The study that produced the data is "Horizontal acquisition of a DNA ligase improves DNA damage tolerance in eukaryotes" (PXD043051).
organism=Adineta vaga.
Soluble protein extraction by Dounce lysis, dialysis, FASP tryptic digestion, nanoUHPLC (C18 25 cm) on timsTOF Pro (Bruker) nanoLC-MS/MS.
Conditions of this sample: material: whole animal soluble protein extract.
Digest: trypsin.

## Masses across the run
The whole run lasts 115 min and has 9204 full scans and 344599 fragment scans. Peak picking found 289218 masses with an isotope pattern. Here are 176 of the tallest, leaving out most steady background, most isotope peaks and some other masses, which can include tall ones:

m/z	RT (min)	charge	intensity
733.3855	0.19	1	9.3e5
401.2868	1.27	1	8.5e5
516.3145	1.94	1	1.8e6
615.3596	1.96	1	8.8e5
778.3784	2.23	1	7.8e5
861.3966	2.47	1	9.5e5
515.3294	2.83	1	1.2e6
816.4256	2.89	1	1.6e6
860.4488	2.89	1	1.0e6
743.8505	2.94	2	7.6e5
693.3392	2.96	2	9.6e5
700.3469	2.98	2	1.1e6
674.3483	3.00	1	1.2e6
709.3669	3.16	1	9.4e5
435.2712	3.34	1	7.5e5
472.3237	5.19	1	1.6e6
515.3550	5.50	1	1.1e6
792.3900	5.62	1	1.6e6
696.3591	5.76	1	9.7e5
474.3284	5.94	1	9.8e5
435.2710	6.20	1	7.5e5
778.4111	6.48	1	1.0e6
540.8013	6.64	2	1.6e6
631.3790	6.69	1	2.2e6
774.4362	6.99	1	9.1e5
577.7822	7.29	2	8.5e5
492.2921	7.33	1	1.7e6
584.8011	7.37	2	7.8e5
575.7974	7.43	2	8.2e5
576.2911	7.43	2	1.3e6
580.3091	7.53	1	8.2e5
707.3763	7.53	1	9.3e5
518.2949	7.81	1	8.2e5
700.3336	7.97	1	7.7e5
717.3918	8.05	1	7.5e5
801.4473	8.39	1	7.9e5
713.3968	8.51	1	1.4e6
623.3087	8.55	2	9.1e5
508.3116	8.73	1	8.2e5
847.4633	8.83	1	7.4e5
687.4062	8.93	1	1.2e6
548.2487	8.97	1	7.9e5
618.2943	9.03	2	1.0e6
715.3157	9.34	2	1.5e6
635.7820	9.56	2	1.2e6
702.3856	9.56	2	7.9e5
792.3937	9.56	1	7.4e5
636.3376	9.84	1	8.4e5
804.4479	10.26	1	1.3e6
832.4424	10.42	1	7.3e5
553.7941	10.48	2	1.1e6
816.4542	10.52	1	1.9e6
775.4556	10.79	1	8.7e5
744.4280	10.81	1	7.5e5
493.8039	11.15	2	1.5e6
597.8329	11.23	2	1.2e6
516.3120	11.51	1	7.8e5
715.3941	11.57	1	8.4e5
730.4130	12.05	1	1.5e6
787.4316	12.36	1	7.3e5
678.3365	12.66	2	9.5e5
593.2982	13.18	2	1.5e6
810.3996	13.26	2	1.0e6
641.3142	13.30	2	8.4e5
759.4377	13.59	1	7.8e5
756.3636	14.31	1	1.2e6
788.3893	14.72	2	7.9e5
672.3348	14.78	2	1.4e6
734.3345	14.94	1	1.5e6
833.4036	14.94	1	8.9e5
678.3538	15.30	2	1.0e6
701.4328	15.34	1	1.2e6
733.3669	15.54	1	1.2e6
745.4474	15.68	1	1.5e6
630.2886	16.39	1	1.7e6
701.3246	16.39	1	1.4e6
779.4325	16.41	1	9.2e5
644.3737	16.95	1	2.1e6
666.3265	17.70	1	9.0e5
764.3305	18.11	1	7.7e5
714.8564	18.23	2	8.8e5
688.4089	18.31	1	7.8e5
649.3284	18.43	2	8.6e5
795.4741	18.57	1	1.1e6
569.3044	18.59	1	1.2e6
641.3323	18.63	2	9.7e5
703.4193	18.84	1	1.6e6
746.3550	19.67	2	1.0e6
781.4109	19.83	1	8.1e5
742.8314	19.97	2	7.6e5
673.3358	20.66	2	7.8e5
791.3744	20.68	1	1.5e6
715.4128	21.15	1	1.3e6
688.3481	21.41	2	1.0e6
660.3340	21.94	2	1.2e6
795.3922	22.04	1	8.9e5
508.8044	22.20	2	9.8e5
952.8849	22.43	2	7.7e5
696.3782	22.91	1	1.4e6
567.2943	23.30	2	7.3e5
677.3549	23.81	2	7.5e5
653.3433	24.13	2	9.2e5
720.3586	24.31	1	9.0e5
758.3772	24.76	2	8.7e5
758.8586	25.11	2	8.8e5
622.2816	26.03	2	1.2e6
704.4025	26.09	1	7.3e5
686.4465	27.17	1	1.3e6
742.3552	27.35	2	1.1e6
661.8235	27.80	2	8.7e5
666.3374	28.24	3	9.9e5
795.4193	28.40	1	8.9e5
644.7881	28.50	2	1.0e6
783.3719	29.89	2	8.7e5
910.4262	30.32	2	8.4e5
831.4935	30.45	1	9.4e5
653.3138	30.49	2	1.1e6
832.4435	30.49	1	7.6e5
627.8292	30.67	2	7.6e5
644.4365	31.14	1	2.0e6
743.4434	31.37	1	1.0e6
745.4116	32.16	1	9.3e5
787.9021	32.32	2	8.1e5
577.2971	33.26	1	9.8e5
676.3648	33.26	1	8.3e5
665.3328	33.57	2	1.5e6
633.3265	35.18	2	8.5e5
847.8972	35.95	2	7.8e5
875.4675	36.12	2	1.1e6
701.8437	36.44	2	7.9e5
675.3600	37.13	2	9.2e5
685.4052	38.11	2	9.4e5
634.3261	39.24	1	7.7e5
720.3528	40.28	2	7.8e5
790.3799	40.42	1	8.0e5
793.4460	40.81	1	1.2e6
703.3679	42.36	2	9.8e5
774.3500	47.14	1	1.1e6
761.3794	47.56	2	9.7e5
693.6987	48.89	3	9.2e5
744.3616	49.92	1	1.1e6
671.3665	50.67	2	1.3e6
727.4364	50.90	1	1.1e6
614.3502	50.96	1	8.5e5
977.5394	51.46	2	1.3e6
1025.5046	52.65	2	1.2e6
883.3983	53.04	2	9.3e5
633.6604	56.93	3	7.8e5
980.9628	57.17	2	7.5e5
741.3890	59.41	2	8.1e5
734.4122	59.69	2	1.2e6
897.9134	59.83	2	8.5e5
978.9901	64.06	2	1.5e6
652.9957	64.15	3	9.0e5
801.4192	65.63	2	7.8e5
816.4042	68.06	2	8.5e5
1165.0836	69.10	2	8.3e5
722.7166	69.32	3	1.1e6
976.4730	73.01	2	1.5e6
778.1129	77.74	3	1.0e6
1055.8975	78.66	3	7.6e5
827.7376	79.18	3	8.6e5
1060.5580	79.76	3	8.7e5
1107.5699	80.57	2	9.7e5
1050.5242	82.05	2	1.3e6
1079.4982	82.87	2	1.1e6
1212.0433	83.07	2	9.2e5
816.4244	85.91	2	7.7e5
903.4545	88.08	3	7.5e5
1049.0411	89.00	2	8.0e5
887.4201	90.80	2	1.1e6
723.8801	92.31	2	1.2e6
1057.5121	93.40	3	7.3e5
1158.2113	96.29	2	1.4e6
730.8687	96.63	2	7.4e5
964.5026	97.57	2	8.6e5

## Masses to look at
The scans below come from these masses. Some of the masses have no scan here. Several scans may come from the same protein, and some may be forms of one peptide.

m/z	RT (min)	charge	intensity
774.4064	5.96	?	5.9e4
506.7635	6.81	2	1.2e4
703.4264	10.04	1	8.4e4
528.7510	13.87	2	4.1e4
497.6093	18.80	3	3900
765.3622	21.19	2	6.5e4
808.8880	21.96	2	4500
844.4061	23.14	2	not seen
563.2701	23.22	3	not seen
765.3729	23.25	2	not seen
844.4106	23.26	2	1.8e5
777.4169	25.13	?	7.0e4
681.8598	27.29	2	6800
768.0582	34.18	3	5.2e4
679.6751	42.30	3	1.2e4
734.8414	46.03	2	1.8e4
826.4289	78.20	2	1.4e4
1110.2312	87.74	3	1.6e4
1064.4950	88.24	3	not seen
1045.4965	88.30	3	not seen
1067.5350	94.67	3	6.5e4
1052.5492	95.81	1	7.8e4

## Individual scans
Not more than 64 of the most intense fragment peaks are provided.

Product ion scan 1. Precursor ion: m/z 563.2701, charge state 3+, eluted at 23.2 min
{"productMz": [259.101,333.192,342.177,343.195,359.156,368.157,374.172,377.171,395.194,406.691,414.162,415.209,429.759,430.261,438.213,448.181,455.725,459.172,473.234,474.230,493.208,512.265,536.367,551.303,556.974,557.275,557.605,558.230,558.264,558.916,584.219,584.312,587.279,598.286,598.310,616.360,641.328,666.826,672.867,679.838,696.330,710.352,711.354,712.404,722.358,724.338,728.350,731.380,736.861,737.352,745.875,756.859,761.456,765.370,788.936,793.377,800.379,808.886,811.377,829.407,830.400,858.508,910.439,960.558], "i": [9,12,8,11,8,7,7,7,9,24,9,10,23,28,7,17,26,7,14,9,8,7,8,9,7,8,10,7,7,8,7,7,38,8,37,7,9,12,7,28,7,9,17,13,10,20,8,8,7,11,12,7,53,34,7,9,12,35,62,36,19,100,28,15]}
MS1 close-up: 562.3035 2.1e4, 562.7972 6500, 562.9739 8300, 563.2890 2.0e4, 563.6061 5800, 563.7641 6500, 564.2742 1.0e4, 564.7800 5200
Possible identities:
  ASGNYATIVSHNPDGGK (prob. 99%)
Protein: Large ribosomal subunit protein uL2 (EDS130_LOCUS23553, A0A815LM57, Adineta ricciae)
Peaks accounted for:
473.234: y5+
587.279: y6+
724.338: y7+
811.377: y8+
910.439: y9+
455.725: y9++
512.265: y10++
598.310: y12++
679.838: y13++
736.861: y14++
765.370: y15++
808.886: y16++
493.208: b5+
359.156: y4-NH3+
728.350: y14-NH3++
756.859: y15-NH3++
800.379: y16-NH3++
557.275: precursor-H2O+++
438.213: int VSHN
557.605: precursor-H2O+++ M+1

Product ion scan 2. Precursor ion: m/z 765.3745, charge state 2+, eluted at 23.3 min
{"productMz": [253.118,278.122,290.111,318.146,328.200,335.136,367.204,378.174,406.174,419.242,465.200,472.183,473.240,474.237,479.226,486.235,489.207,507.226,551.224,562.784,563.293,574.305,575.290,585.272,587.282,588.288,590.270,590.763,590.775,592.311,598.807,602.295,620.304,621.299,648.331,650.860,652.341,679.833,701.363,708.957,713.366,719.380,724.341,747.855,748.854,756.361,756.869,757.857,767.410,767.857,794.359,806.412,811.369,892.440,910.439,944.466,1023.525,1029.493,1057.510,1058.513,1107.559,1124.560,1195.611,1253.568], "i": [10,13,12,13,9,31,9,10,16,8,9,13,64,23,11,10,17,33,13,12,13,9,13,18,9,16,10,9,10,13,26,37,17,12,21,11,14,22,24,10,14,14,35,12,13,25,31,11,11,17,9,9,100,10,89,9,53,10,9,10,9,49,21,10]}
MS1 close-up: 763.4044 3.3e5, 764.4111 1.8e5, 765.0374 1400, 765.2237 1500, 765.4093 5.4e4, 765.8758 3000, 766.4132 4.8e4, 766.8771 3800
Compared with scan 1, this peptide measures about 158.05 Da lighter. Recurring here: that scan's y5+, y6+, y7+, y8+, y9+ and y13++.
Possible identities:
  GNYATIVSHNPDGGK (prob. 99%)
Protein: Large ribosomal subunit protein uL2 (EDS130_LOCUS23553, A0A815LM57, Adineta ricciae)
Peaks accounted for:
473.240: y5+
587.282: y6+
724.341: y7+
811.369: y8+
910.439: y9+
1023.525: y10+
1124.560: y11+
562.784: y11++
1195.611: y12+
679.833: y13++
335.136: b3+
406.174: b4+
507.226: b5+
620.304: b6+
719.380: b7+
806.412: b8+
1057.510: b10+
794.359: y8-NH3+
892.440: y9-H2O+
1107.559: y11-NH3+
489.207: b5-H2O+
602.295: b6-H2O+
701.363: b7-H2O+
479.226: a5+
592.311: a6+
756.361: precursor-H2O++
756.869: precursor-NH3++
1058.513: b10+ M+1

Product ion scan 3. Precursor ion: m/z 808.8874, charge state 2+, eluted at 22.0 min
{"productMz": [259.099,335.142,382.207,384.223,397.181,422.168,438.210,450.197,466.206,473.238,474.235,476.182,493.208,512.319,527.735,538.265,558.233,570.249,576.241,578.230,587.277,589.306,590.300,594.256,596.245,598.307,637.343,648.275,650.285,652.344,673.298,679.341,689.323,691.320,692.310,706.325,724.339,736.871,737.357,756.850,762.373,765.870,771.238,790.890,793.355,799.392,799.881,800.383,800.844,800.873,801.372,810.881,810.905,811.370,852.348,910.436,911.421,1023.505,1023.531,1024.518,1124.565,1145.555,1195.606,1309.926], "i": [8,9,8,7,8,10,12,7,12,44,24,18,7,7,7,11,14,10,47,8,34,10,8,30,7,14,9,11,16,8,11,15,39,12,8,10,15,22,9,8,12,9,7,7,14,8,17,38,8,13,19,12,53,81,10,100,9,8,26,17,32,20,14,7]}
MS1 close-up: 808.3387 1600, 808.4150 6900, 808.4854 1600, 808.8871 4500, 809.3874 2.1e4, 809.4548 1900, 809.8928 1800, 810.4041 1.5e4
Against scan 1, the neutral mass is about 71.03 Da lighter. Recurring here: scan 1's y5+, y6+, y7+, y8+, y9+, y12++ and y14++.
Possible identities:
  SGNYATIVSHNPDGGK (prob. 99%)
Protein: Large ribosomal subunit protein uL2 (EDS130_LOCUS23553, A0A815LM57, Adineta ricciae)
Peaks accounted for:
473.238: y5+
587.277: y6+
724.339: y7+
811.370: y8+
910.436: y9+
1023.531: y10+
1124.565: y11+
1195.606: y12+
598.307: y12++
736.871: y14++
259.099: b3+
422.168: b4+
493.208: b5+
594.256: b6+
570.249: y6-NH3+
706.325: y7-H2O+
793.355: y8-H2O+
397.181: y8-H2O++
589.306: y12-H2O++
756.850: y15-NH3++
476.182: b5-NH3+
576.241: b6-H2O+
689.323: b7-H2O+
799.881: precursor-H2O++
800.383: precursor-NH3++
438.210: int VSHN
450.197: int NYAT

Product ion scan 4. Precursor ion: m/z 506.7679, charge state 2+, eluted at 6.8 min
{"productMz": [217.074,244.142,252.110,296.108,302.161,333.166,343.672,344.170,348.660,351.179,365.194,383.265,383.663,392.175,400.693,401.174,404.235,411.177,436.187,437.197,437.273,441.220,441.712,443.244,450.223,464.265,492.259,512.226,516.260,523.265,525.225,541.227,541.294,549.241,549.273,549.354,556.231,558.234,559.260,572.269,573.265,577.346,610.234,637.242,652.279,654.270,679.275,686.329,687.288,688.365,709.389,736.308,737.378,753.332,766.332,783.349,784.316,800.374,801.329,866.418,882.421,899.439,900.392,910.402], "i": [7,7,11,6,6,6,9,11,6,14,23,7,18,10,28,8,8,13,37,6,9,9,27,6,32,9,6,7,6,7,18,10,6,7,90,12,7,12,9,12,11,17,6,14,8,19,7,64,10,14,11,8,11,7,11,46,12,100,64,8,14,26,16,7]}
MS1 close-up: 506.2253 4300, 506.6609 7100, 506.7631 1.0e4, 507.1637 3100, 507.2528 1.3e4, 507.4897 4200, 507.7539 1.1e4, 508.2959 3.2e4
Possible identities:
  HNVIC[Carbamidomethyl]ELK (prob. 60%)
Protein: C2 domain-containing protein (JYZ213_LOCUS22926, A0A814R781, Adineta steineri), if the peptide is right
Peaks accounted for:
549.273: y4+
252.110: b2+
351.179: b3+
464.265: b4+
753.332: b6+
866.418: b7+
333.166: b3-H2O+
736.308: b6-NH3+

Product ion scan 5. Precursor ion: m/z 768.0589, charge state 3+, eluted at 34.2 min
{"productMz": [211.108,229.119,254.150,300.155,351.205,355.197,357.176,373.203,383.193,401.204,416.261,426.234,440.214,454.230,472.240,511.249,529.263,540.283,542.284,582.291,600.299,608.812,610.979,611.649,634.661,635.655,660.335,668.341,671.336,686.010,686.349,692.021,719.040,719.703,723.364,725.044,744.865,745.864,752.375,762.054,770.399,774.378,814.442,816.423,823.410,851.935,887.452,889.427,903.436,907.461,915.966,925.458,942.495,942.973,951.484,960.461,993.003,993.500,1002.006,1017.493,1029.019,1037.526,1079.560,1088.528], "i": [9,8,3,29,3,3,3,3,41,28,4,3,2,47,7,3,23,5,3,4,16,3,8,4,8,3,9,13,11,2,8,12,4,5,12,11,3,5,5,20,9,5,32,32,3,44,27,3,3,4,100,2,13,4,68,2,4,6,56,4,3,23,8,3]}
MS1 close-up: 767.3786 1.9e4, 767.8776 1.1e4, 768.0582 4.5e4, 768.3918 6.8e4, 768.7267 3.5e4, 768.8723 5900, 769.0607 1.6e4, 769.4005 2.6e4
Possible identities:
  [Acetyl]-SVATAGAAVSTQHHQPTAEQIR (prob. 99%)
Protein: a variant or close relative of Uncharacterized protein (JYZ213_LOCUS16905, A0A814I7I2, Adineta steineri)
Peaks accounted for:
416.261: y3+
814.442: y7+
942.495: y8+
1079.560: y9+
540.283: y9++
608.812: y10++
723.364: y12++
816.423: y14++
851.935: y15++
887.452: y16++
915.966: y17++
951.484: y18++
1002.006: y19++
668.341: y19+++
1037.526: y20++
692.021: y20+++
725.044: y21+++
229.119: b2+
300.155: b3+
401.204: b4+
472.240: b5+
529.263: b6+
600.299: b7+
671.336: b8+
770.399: b9+
744.865: b15++
942.973: y18-NH3++
993.003: y19-H2O++
993.500: y19-NH3++
1029.019: y20-NH3++
211.108: b2-H2O+
383.193: b4-H2O+
454.230: b5-H2O+
511.249: b6-H2O+
582.291: b7-H2O+
762.054: precursor-H2O+++

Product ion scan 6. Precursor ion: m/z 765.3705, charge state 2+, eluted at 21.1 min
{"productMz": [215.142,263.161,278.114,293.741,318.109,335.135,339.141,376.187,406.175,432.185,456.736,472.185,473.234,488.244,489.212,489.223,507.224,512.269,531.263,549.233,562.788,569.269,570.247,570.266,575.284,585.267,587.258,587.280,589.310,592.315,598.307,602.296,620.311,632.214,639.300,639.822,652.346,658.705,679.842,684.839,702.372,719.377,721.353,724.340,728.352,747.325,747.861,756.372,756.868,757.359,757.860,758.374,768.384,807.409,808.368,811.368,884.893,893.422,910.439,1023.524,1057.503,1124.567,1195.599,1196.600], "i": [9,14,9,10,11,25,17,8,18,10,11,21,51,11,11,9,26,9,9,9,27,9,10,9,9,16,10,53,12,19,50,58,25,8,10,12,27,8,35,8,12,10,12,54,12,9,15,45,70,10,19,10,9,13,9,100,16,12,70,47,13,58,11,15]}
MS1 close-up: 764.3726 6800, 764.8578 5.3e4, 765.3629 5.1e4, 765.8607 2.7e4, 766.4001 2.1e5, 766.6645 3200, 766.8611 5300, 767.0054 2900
The same precursor as scan 2, but 2 min earlier. Shared peaks include scan 2's y7+, y8+, y9+, y10+, y11+, y11++, y12+ and y13++.
Possible identities:
  GNYATIVSHNPDGGK (prob. 99%)
Protein: Large ribosomal subunit protein uL2 (EDS130_LOCUS23553, A0A815LM57, Adineta ricciae)
Peaks accounted for:
376.187: y4+
473.234: y5+
587.280: y6+
724.340: y7+
811.368: y8+
910.439: y9+
1023.524: y10+
512.269: y10++
1124.567: y11+
562.788: y11++
1195.599: y12+
598.307: y12++
679.842: y13++
335.135: b3+
406.175: b4+
507.224: b5+
620.311: b6+
719.377: b7+
1057.503: b10+
569.269: y6-H2O+
570.247: y6-NH3+
893.422: y9-NH3+
589.310: y12-H2O++
728.352: y14-NH3++
318.109: b3-NH3+
489.212: b5-H2O+
602.296: b6-H2O+
756.372: precursor-H2O++
756.868: precursor-NH3++
278.114: int NY
339.141: int SHN
1196.600: y12+ M+1

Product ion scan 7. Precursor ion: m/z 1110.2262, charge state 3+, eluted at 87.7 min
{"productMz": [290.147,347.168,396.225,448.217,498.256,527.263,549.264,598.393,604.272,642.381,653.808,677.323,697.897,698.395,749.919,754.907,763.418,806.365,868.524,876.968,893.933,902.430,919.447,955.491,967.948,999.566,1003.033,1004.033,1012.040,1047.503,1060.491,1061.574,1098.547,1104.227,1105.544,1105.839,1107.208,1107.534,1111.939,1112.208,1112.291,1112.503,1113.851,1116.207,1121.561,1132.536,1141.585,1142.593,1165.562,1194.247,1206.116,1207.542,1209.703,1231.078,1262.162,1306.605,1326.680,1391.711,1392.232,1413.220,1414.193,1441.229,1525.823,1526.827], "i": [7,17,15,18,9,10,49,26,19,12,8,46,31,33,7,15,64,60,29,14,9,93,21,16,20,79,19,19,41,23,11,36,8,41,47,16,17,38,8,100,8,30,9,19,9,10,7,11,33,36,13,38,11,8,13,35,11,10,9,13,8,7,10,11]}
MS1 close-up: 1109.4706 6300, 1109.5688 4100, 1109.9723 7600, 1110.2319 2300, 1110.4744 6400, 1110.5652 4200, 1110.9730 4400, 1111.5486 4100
Possible identities:
  KAALTIGNVMPLGQMP[Oxidation]EGTIVC[Carbamidomethyl]QIE[Methyl]QATGDR (prob. 40%)
Protein: Large ribosomal subunit protein uL2 (EDS130_LOCUS23553, A0A815LM57, Adineta ricciae), if the peptide is right
Peaks accounted for:
290.147: y2+
347.168: y3+
448.217: y4+
902.430: y16++
967.948: y17++
1060.491: y19++
1165.562: y21++
1231.078: y22++
598.393: b6+
868.524: b9+
999.566: b10+
1209.703: b12+
697.897: b14++
1525.823: b15+
763.418: b15++
1441.229: b27++
754.907: b15-NH3++
1104.227: precursor-H2O+++
396.225: int PLGQ
527.263: int PLGQM
698.395: b14++ M+1
1526.827: b15+ M+1

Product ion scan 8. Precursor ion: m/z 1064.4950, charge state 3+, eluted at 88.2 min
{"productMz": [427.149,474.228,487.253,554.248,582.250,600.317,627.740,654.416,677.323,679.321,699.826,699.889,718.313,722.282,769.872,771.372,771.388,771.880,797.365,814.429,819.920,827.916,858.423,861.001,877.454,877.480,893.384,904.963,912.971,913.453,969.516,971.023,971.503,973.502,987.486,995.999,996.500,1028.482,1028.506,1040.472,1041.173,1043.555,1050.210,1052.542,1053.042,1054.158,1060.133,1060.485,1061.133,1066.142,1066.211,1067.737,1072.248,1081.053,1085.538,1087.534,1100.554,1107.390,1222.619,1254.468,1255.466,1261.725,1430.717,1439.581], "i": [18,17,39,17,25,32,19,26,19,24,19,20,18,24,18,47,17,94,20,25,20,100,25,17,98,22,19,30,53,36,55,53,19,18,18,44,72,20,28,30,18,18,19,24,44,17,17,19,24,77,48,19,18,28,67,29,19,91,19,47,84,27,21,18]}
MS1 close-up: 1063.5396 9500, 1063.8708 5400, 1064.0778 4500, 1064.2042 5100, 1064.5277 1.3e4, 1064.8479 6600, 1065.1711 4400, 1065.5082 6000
Possible identities:
  KVLDVVENSNQEDALVALFDC[Carbamidomethyl]DYDYEK (prob. 90%)
Protein: Uncharacterized protein (JYZ213_LOCUS16905, A0A814I7I2, Adineta steineri)
Peaks accounted for:
554.248: y4+
1107.390: y8+
1254.468: y9+
627.740: y9++
654.416: b6+
771.372: b14++
827.916: b15++
877.454: b16++
912.971: b17++
969.516: b18++
1100.554: b20++

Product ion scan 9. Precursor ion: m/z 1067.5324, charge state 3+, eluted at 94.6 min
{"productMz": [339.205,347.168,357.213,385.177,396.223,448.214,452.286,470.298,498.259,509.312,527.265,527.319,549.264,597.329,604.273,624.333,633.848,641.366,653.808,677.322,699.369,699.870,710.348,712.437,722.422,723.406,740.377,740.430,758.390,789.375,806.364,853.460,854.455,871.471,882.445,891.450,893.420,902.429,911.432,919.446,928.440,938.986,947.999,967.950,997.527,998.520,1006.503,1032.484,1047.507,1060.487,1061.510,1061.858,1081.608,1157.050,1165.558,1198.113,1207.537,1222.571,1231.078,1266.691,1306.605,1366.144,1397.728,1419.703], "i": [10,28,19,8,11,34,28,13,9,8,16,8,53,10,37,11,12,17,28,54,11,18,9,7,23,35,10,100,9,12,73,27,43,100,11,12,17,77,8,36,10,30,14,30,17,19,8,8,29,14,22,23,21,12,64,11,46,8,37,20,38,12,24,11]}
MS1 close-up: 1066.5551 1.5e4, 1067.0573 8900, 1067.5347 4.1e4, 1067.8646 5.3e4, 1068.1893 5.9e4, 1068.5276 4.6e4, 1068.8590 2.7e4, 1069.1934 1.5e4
Possible identities:
  AALTIGNVMPLGQMP[Oxidation]E[Methyl]GTIVC[Carbamidomethyl]QIEQATGDR (prob. 40%)
Protein: Large ribosomal subunit protein uL2 (EDS130_LOCUS23553, A0A815LM57, Adineta ricciae), if the peptide is right
Peaks accounted for:
347.168: y3+
448.214: y4+
902.429: y16++
967.950: y17++
1060.487: y19++
1165.558: y21++
1231.078: y22++
1366.144: y25++
357.213: b4+
470.298: b5+
527.319: b6+
641.366: b7+
740.430: b8+
871.471: b9+
1081.608: b11+
1266.691: b13+
1397.728: b14+
893.420: y16-H2O++
1157.050: y21-NH3++
1222.571: y22-NH3++
339.205: b4-H2O+
452.286: b5-H2O+
509.312: b6-H2O+
624.333: b7-NH3+
722.422: b8-H2O+
723.406: b8-NH3+
853.460: b9-H2O+
712.437: a8+
1061.858: precursor-NH3+++
396.223: int PLGQ
527.265: int PLGQM

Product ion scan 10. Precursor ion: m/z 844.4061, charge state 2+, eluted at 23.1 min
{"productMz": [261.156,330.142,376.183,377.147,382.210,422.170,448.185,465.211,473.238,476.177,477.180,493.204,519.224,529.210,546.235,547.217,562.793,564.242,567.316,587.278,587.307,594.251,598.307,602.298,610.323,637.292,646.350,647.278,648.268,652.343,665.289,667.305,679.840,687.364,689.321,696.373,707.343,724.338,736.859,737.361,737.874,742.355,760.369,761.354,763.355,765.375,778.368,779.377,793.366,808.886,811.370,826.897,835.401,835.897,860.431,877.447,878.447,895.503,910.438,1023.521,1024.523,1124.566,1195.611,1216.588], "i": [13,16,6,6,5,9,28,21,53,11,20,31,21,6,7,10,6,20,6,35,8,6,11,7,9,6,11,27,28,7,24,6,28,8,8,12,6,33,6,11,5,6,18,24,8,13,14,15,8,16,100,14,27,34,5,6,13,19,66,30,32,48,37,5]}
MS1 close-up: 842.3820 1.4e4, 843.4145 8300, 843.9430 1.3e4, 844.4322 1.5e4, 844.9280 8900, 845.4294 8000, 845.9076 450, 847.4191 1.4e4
Same neutral mass as scan 1, at another charge and at about the same time. Shared peaks include scan 1's y7+, y8+, y9+, y12++, y13++, y14++, y15++ and y16++.
Possible identities:
  ASGNYATIVSHNPDGGK (prob. 99%)
Protein: Large ribosomal subunit protein uL2 (EDS130_LOCUS23553, A0A815LM57, Adineta ricciae)
Peaks accounted for:
261.156: y3+
376.183: y4+
473.238: y5+
587.278: y6+
724.338: y7+
811.370: y8+
910.438: y9+
1023.521: y10+
1124.566: y11+
562.793: y11++
1195.611: y12+
598.307: y12++
679.840: y13++
736.859: y14++
765.375: y15++
808.886: y16++
330.142: b4+
493.204: b5+
564.242: b6+
665.289: b7+
778.368: b8+
877.447: b9+
793.366: y8-H2O+
476.177: b5-NH3+
546.235: b6-H2O+
547.217: b6-NH3+
647.278: b7-H2O+
648.268: b7-NH3+
760.369: b8-H2O+
761.354: b8-NH3+
465.211: a5+
637.292: a7+
835.401: precursor-H2O++
835.897: precursor-NH3++
422.170: int SGNY
1024.523: y10+ M+1

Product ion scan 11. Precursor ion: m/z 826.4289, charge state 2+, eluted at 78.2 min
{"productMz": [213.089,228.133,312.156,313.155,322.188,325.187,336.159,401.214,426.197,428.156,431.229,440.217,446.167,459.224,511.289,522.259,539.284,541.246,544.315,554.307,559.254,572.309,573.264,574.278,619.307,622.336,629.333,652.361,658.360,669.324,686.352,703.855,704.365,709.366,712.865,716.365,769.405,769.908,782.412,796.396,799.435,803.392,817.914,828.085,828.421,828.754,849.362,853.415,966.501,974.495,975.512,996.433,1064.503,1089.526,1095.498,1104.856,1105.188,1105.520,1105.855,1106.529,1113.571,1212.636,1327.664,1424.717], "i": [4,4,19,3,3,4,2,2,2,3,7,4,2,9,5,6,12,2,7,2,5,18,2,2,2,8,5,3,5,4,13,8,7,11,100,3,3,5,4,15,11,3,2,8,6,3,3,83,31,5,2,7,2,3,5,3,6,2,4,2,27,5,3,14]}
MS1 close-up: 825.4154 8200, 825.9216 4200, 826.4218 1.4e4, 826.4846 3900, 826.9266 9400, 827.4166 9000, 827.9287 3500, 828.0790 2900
Possible identities:
  NLPDVFLGSSSNVFR (prob. 99%)
Protein: SHSP domain-containing protein (EDS130_LOCUS21392, A0A814R1L7, Adineta ricciae)
Peaks accounted for:
322.188: y2+
622.336: y5+
709.366: y6+
796.396: y7+
853.415: y8+
966.501: y9+
1113.571: y10+
1212.636: y11+
1327.664: y12+
1424.717: y13+
712.865: y13++
769.405: y14++
228.133: b2+
325.187: b3+
440.217: b4+
539.284: b5+
686.352: b6+
799.435: b7+
703.855: y13-H2O++
522.259: b5-NH3+
669.324: b6-NH3+
782.412: b7-NH3+
511.289: a5+
658.360: a6+
817.914: precursor-NH3++
312.156: int PDV
459.224: int PDVF
572.309: int PDVFL
629.333: int PDVFLG
769.908: y14++ M+1

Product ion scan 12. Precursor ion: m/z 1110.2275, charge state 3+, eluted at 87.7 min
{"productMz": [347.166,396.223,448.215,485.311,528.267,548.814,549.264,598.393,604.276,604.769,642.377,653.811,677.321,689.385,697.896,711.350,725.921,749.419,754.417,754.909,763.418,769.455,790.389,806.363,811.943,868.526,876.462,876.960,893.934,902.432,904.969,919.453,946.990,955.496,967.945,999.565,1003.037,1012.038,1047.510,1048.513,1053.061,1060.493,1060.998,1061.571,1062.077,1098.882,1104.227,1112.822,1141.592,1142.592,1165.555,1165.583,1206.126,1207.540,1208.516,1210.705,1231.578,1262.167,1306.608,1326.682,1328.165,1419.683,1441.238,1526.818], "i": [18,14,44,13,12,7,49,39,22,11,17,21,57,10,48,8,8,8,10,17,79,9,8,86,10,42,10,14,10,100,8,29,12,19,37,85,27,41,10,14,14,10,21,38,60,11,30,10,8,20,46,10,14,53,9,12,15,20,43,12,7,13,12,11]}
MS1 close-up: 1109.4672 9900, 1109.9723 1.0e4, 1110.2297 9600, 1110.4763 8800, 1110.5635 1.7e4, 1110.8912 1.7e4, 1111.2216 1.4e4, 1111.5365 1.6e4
Possible identities:
  KAALTIGNVMPLGQMP[Oxidation]E[Methyl]GTIVC[Carbamidomethyl]QIEQATGDR (prob. 35%)
Protein: Large ribosomal subunit protein uL2 (EDS130_LOCUS23553, A0A815LM57, Adineta ricciae), if the peptide is right
Peaks accounted for:
347.166: y3+
448.215: y4+
902.432: y16++
967.945: y17++
1060.493: y19++
1165.555: y21++
485.311: b5+
598.393: b6+
769.455: b8+
868.526: b9+
999.565: b10+
548.814: b11++
697.896: b14++
763.418: b15++
1441.238: b27++
689.385: b14-NH3++
754.417: b15-H2O++
754.909: b15-NH3++
1104.227: precursor-H2O+++
396.223: int PLGQ
528.267: int P[Oxidation]E[Methyl]GTI
1060.998: y19++ M+1

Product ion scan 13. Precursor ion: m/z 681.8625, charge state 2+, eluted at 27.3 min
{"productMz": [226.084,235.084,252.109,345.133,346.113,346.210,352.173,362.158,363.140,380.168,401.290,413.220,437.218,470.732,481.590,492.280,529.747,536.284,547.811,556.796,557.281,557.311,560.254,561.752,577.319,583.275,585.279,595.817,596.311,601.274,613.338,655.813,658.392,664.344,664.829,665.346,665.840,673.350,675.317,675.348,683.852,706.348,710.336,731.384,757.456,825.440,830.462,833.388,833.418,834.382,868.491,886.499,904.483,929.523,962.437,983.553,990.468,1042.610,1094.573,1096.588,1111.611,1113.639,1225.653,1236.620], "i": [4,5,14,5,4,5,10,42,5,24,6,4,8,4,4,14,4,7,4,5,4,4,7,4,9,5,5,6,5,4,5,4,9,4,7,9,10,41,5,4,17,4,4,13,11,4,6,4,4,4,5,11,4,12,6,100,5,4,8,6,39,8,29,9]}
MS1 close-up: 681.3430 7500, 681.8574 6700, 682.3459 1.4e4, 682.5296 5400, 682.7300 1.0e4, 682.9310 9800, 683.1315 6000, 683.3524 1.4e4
Possible identities:
  HNQPEVQEIIR (prob. 99%)
Protein: Uncharacterized protein (JYZ213_LOCUS16905, A0A814I7I2, Adineta steineri)
Peaks accounted for:
401.290: y3+
658.392: y5+
757.456: y6+
886.499: y7+
983.553: y8+
492.280: y8++
1111.611: y9+
1225.653: y10+
252.109: b2+
380.168: b3+
833.388: b7+
962.437: b8+
868.491: y7-H2O+
235.084: b2-NH3+
362.158: b3-H2O+
363.140: b3-NH3+
529.747: b9-NH3++
352.173: a3+
673.350: precursor-NH3++
583.275: int PEVQE

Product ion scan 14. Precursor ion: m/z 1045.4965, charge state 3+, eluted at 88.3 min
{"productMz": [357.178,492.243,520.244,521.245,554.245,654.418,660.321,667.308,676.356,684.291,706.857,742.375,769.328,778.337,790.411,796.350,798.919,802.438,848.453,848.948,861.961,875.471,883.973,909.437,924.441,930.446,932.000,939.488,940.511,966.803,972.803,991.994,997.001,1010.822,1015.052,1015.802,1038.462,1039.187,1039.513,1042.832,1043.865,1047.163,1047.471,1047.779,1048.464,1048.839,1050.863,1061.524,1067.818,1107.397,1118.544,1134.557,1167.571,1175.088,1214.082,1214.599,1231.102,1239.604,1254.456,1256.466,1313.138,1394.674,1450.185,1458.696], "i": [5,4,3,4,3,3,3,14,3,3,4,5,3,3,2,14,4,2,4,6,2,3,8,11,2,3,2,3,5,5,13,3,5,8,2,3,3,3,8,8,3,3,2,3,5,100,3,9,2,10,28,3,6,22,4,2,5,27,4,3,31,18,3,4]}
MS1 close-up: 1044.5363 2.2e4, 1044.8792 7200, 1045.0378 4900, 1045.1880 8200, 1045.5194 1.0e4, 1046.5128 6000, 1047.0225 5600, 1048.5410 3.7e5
Possible identities:
  KVLDVVANSNQEDALVALFDC[Carbamidomethyl]DYDYEK isolated at M+1 (prob. 90%)
Protein: a variant or close relative of Uncharacterized protein (JYZ213_LOCUS16905, A0A814I7I2, Adineta steineri)
Peaks accounted for:
554.245: y4+
1107.397: y8+
1254.456: y9+
769.328: y12++
1047.471: y17++
654.418: b6+
706.857: b13++
742.375: b14++
798.919: b15++
848.453: b16++
883.973: b17++
940.511: b18++
1038.462: y17-H2O++
1394.674: b13-H2O+
790.411: b15-NH3++
875.471: b17-NH3++
932.000: b18-NH3++
848.948: b16++ M+1

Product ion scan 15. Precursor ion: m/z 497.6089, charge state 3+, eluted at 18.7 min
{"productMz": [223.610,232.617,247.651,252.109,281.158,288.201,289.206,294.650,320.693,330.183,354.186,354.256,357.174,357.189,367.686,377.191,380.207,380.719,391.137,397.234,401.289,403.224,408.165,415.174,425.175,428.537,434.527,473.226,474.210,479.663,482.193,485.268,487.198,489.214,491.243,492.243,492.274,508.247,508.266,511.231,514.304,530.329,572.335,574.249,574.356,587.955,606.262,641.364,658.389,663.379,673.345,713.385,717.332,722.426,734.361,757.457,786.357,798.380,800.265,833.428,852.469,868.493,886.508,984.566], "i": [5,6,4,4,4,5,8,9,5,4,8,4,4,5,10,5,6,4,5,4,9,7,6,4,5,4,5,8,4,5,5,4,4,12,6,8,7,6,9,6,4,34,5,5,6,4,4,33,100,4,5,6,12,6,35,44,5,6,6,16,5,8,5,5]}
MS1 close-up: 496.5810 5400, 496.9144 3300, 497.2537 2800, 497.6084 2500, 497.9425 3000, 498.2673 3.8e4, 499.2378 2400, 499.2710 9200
Compared with scan 13, this peptide measures about 128.09 Da heavier. Recurring here: scan 13's y3+, y5+, y6+, y7+ and y8++. Shifted by that mass: scan 13's b2+ to 380.207 (b3+ here), b3+ to 508.266 (b4+ here).
Possible identities:
  KHNQPEVQEIIR (prob. 99%)
Protein: Uncharacterized protein (JYZ213_LOCUS16905, A0A814I7I2, Adineta steineri)
Peaks accounted for:
288.201: y2+
401.289: y3+
530.329: y4+
658.389: y5+
757.457: y6+
886.508: y7+
492.274: y8++
380.207: b3+
508.266: b4+
734.361: b6+
367.686: b6++
833.428: b7+
641.364: y5-NH3+
320.693: y5-H2O++
868.493: y7-H2O+
673.345: y11-NH3++
491.243: b4-NH3+
294.650: b5-NH3++
717.332: b6-NH3+
252.109: int HN

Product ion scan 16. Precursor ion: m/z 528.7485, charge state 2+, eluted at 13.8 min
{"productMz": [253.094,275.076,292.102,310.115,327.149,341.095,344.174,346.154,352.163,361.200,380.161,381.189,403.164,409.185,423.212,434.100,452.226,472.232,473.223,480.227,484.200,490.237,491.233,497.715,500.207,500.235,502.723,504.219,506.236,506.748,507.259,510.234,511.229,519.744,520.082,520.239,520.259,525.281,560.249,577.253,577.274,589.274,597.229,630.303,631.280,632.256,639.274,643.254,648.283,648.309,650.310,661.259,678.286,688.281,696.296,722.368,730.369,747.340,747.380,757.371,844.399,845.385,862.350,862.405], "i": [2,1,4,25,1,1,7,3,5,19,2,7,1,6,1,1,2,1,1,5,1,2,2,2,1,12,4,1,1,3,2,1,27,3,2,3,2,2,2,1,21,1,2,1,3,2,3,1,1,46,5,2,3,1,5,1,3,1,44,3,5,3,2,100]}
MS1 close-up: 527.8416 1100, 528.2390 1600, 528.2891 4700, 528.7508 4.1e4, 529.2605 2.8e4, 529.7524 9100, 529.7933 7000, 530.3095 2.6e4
Possible identities:
  GHDVASEWR (prob. 99%)
Protein: Uncharacterized protein (JYZ213_LOCUS16905, A0A814I7I2, Adineta steineri)
Peaks accounted for:
361.200: y2+
490.237: y3+
577.274: y4+
648.309: y5+
747.380: y6+
862.405: y7+
500.235: y8++
310.115: b3+
409.185: b4+
480.227: b5+
696.296: b7+
344.174: y2-NH3+
472.232: y3-H2O+
560.249: y4-NH3+
630.303: y5-H2O+
631.280: y5-NH3+
844.399: y7-H2O+
845.385: y7-NH3+
491.233: y8-H2O++
292.102: b3-H2O+
678.286: b7-H2O+
381.189: a4+
452.226: a5+
519.744: precursor-H2O++
520.239: precursor-NH3++
253.094: int HD
352.163: int HDV
403.164: int SEW

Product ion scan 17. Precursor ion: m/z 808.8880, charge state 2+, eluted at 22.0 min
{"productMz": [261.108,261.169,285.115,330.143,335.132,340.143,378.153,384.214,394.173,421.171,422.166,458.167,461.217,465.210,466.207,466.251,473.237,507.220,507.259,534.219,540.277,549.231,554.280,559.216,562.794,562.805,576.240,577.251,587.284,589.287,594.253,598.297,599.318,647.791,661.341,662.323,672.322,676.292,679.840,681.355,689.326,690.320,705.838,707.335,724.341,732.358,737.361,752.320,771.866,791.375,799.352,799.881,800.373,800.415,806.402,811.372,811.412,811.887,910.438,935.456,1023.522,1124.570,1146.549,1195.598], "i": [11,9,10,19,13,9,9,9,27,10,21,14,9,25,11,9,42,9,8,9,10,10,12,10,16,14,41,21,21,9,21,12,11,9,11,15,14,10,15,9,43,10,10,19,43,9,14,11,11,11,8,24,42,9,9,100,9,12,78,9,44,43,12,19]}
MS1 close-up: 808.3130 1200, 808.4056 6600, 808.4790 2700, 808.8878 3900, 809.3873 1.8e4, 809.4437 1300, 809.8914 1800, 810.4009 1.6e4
The same precursor as scan 3 and at about the same time. Recurring here: that scan's y6+, y7+, y8+, y9+, y10+, y11+, y12+ and y12++.
Possible identities:
  SGNYATIVSHNPDGGK (prob. 99%)
Protein: Large ribosomal subunit protein uL2 (EDS130_LOCUS23553, A0A815LM57, Adineta ricciae)
Peaks accounted for:
473.237: y5+
587.284: y6+
724.341: y7+
811.372: y8+
910.438: y9+
1023.522: y10+
1124.570: y11+
562.794: y11++
1195.598: y12+
598.297: y12++
679.840: y13++
422.166: b4+
594.253: b6+
707.335: b7+
806.402: b8+
554.280: y11-NH3++
576.240: b6-H2O+
689.326: b7-H2O+
690.320: b7-NH3+
394.173: a4+
799.881: precursor-H2O++
800.373: precursor-NH3++

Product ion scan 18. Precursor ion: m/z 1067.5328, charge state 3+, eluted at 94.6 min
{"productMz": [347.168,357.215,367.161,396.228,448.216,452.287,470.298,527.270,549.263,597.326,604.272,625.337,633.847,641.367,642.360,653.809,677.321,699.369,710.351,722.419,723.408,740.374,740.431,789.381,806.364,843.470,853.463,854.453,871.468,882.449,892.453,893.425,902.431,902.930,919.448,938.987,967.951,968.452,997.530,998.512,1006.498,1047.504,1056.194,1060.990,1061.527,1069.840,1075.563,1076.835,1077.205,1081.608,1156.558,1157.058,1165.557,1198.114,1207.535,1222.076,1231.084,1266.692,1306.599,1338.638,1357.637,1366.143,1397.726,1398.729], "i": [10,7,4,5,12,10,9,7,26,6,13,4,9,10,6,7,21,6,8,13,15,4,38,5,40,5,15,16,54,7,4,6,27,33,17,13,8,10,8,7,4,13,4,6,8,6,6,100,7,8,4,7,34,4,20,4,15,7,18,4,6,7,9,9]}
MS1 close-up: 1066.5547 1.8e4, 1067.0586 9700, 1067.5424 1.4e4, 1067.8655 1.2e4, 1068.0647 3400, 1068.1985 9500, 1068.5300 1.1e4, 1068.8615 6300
Possible identities:
  AALTIGNVMPLGQMP[Oxidation]E[Methyl]GTIVC[Carbamidomethyl]QIEQATGDR (prob. 40%)
Protein: Large ribosomal subunit protein uL2 (EDS130_LOCUS23553, A0A815LM57, Adineta ricciae), if the peptide is right
Peaks accounted for:
347.168: y3+
448.216: y4+
902.431: y16++
967.951: y17++
1165.557: y21++
1231.084: y22++
1366.143: y25++
357.215: b4+
470.298: b5+
641.367: b7+
740.431: b8+
871.468: b9+
1081.608: b11+
1266.692: b13+
1397.726: b14+
893.425: y16-H2O++
1156.558: y21-H2O++
1157.058: y21-NH3++
1222.076: y22-H2O++
1357.637: y25-NH3++
452.287: b5-H2O+
722.419: b8-H2O+
723.408: b8-NH3+
853.463: b9-H2O+
854.453: b9-NH3+
1061.527: precursor-H2O+++
396.228: int PLGQ
902.930: y16++ M+1
968.452: y17++ M+1
1398.729: b14+ M+1

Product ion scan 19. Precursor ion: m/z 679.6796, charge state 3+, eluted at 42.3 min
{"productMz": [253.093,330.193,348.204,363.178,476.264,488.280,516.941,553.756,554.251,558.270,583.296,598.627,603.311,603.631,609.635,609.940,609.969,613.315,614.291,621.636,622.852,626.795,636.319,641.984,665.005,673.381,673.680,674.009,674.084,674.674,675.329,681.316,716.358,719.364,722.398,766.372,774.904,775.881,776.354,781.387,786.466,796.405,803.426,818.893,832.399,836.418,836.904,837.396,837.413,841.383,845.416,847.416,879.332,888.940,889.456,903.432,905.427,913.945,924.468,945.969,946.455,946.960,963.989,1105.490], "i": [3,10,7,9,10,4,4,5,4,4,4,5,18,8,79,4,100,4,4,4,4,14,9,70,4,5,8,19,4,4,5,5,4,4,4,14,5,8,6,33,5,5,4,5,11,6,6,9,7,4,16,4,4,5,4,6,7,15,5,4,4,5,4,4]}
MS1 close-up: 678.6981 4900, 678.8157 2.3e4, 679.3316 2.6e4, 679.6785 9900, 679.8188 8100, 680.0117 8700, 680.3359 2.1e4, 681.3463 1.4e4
Possible identities: unassigned

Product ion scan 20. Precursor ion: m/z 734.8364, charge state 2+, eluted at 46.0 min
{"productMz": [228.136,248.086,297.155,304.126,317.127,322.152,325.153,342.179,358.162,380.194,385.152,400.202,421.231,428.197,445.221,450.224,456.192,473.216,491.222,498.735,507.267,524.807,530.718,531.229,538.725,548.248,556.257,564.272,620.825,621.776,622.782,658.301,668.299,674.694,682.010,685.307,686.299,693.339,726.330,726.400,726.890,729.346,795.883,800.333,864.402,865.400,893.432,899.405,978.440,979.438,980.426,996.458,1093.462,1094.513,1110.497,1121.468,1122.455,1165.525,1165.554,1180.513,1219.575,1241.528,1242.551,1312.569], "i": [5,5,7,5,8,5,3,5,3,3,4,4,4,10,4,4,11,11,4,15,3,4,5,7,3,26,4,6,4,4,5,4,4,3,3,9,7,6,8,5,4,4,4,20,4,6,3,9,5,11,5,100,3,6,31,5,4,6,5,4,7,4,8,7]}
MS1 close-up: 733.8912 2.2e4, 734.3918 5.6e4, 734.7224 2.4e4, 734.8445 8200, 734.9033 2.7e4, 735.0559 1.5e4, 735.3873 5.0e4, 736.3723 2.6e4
Possible identities:
  GVAMNPVDHPFGGGN (prob. 99%)
Protein: Large ribosomal subunit protein uL2 (EDS130_LOCUS23553, A0A815LM57, Adineta ricciae)
Peaks accounted for:
304.126: y4+
548.248: y6+
685.307: y7+
800.333: y8+
899.405: y9+
996.458: y10+
498.735: y10++
1110.497: y11+
1241.528: y12+
1312.569: y13+
228.136: b3+
473.216: b5+
1165.554: b11+
531.229: y6-NH3+
978.440: y10-H2O+
979.438: y10-NH3+
1093.462: y11-NH3+
456.192: b5-NH3+
445.221: a5+
726.330: precursor-NH3++
317.127: int AMN
693.339: int PVDHPF

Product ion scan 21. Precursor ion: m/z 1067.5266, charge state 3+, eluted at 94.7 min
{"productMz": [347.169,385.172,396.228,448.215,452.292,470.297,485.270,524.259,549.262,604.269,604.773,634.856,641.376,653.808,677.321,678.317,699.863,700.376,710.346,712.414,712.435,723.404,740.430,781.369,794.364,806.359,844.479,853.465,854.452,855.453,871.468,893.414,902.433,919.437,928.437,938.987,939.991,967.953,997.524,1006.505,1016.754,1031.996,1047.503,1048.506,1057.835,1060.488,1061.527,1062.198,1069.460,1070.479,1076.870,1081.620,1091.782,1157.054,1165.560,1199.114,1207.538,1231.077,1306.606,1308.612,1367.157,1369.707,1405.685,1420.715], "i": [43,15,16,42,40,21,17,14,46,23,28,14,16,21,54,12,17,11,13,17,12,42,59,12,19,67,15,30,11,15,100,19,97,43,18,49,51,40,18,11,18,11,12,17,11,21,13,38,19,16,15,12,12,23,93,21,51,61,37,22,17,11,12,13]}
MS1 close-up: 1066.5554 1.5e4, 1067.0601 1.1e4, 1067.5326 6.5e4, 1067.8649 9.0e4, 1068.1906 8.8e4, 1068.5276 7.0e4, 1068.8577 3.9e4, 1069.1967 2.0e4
Possible identities:
  AALTIGNVMPLGQMP[Oxidation]EGTIVC[Propionamide]QIEQATGDR (prob. 35%)
Protein: Large ribosomal subunit protein uL2 (EDS130_LOCUS23553, A0A815LM57, Adineta ricciae), if the peptide is right
Peaks accounted for:
347.169: y3+
448.215: y4+
902.433: y16++
967.953: y17++
1031.996: y18++
1060.488: y19++
1165.560: y21++
1231.077: y22++
470.297: b5+
740.430: b8+
871.468: b9+
1081.620: b11+
893.414: y16-H2O++
1157.054: y21-NH3++
452.292: b5-H2O+
723.404: b8-NH3+
853.465: b9-H2O+
854.452: b9-NH3+
712.435: a8+
1061.527: precursor-H2O+++
396.228: int PLGQ

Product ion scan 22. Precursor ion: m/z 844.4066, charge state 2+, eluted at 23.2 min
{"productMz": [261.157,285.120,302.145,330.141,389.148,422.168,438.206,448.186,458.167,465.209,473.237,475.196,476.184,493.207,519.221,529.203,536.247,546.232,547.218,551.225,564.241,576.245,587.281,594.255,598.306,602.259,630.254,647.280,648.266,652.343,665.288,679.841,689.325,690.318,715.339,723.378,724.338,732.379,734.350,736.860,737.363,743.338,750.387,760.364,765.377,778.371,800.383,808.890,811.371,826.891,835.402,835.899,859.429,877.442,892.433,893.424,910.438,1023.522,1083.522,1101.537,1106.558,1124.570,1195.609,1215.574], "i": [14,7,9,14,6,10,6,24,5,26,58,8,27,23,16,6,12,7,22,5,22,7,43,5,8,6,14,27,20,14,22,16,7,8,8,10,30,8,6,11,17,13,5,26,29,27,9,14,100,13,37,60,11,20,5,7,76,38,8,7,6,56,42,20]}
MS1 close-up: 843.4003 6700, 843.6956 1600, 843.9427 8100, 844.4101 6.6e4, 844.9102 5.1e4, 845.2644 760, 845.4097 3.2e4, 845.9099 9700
Same precursor as scan 10 and at about the same time. Shared peaks include scan 10's y10+, y11+, y12+, y12++, y13++, y14++, y15++ and y16++.
Possible identities:
  ASGNYATIVSHNPDGGK (prob. 99%)
Protein: Large ribosomal subunit protein uL2 (EDS130_LOCUS23553, A0A815LM57, Adineta ricciae)
Peaks accounted for:
261.157: y3+
473.237: y5+
587.281: y6+
724.338: y7+
811.371: y8+
910.438: y9+
1023.522: y10+
1124.570: y11+
1195.609: y12+
598.306: y12++
679.841: y13++
736.860: y14++
765.377: y15++
808.890: y16++
330.141: b4+
493.207: b5+
564.241: b6+
665.288: b7+
778.371: b8+
877.442: b9+
1101.537: b11+
1215.574: b12+
892.433: y9-H2O+
1106.558: y11-H2O+
800.383: y16-NH3++
475.196: b5-H2O+
476.184: b5-NH3+
546.232: b6-H2O+
547.218: b6-NH3+
647.280: b7-H2O+
648.266: b7-NH3+
760.364: b8-H2O+
859.429: b9-H2O+
1083.522: b11-H2O+
302.145: a4+
465.209: a5+
536.247: a6+
835.402: precursor-H2O++
835.899: precursor-NH3++
422.168: int SGNY
737.363: y14++ M+1

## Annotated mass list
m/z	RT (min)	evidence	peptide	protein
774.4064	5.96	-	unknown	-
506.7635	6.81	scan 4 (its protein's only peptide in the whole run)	HNVIC[Carbamidomethyl]ELK (uncertain)	C2 domain-containing protein (A0A814R781), if the peptide is right (rests on one peptide)
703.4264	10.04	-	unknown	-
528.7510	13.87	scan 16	GHDVASEWR	Uncharacterized protein (A0A814I7I2)
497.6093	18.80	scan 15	KHNQPEVQEIIR	Uncharacterized protein (A0A814I7I2)
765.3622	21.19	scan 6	GNYATIVSHNPDGGK	Large ribosomal subunit protein uL2 (A0A815LM57)
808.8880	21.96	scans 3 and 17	SGNYATIVSHNPDGGK	Large ribosomal subunit protein uL2 (A0A815LM57)
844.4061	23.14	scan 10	ASGNYATIVSHNPDGGK	Large ribosomal subunit protein uL2 (A0A815LM57)
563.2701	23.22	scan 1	ASGNYATIVSHNPDGGK	Large ribosomal subunit protein uL2 (A0A815LM57)
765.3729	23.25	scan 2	GNYATIVSHNPDGGK	Large ribosomal subunit protein uL2 (A0A815LM57)
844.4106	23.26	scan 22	ASGNYATIVSHNPDGGK	Large ribosomal subunit protein uL2 (A0A815LM57)
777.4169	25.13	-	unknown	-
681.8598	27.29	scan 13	HNQPEVQEIIR	Uncharacterized protein (A0A814I7I2)
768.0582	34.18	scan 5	[Acetyl]-SVATAGAAVSTQHHQPTAEQIR	a variant or close relative of Uncharacterized protein (A0A814I7I2)
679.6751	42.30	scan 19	unknown	-
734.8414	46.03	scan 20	GVAMNPVDHPFGGGN	Large ribosomal subunit protein uL2 (A0A815LM57)
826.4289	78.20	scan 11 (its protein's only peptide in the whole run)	NLPDVFLGSSSNVFR	SHSP domain-containing protein (A0A814R1L7) (rests on one peptide)
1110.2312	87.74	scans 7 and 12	KAALTIGNVMPLGQMP[Oxidation]EGTIVC[Carbamidomethyl]QIE[Methyl]QATGDR (only a guess)	Large ribosomal subunit protein uL2 (A0A815LM57), if the peptide is right
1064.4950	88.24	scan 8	KVLDVVENSNQEDALVALFDC[Carbamidomethyl]DYDYEK	Uncharacterized protein (A0A814I7I2)
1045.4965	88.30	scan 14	KVLDVVANSNQEDALVALFDC[Carbamidomethyl]DYDYEK isolated at M+1	a variant or close relative of Uncharacterized protein (A0A814I7I2)
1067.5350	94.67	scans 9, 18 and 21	AALTIGNVMPLGQMP[Oxidation]E[Methyl]GTIVC[Carbamidomethyl]QIEQATGDR (only a guess)	Large ribosomal subunit protein uL2 (A0A815LM57), if the peptide is right
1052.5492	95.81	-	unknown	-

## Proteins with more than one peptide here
- Scans 1, 2, 3, 6, 10, 17, 20 and 22: 4 peptides of Large ribosomal subunit protein uL2 (EDS130_LOCUS23553, A0A815LM57, Adineta ricciae). These scans cover residues 129-145 and 201-215 of its 255 residues. Scans 7, 9, 12, 18 and 21 may belong here too.
- Scans 5, 8, 13, 14, 15 and 16: 6 peptides of Uncharacterized protein (JYZ213_LOCUS16905, A0A814I7I2, Adineta steineri) or of its close relatives.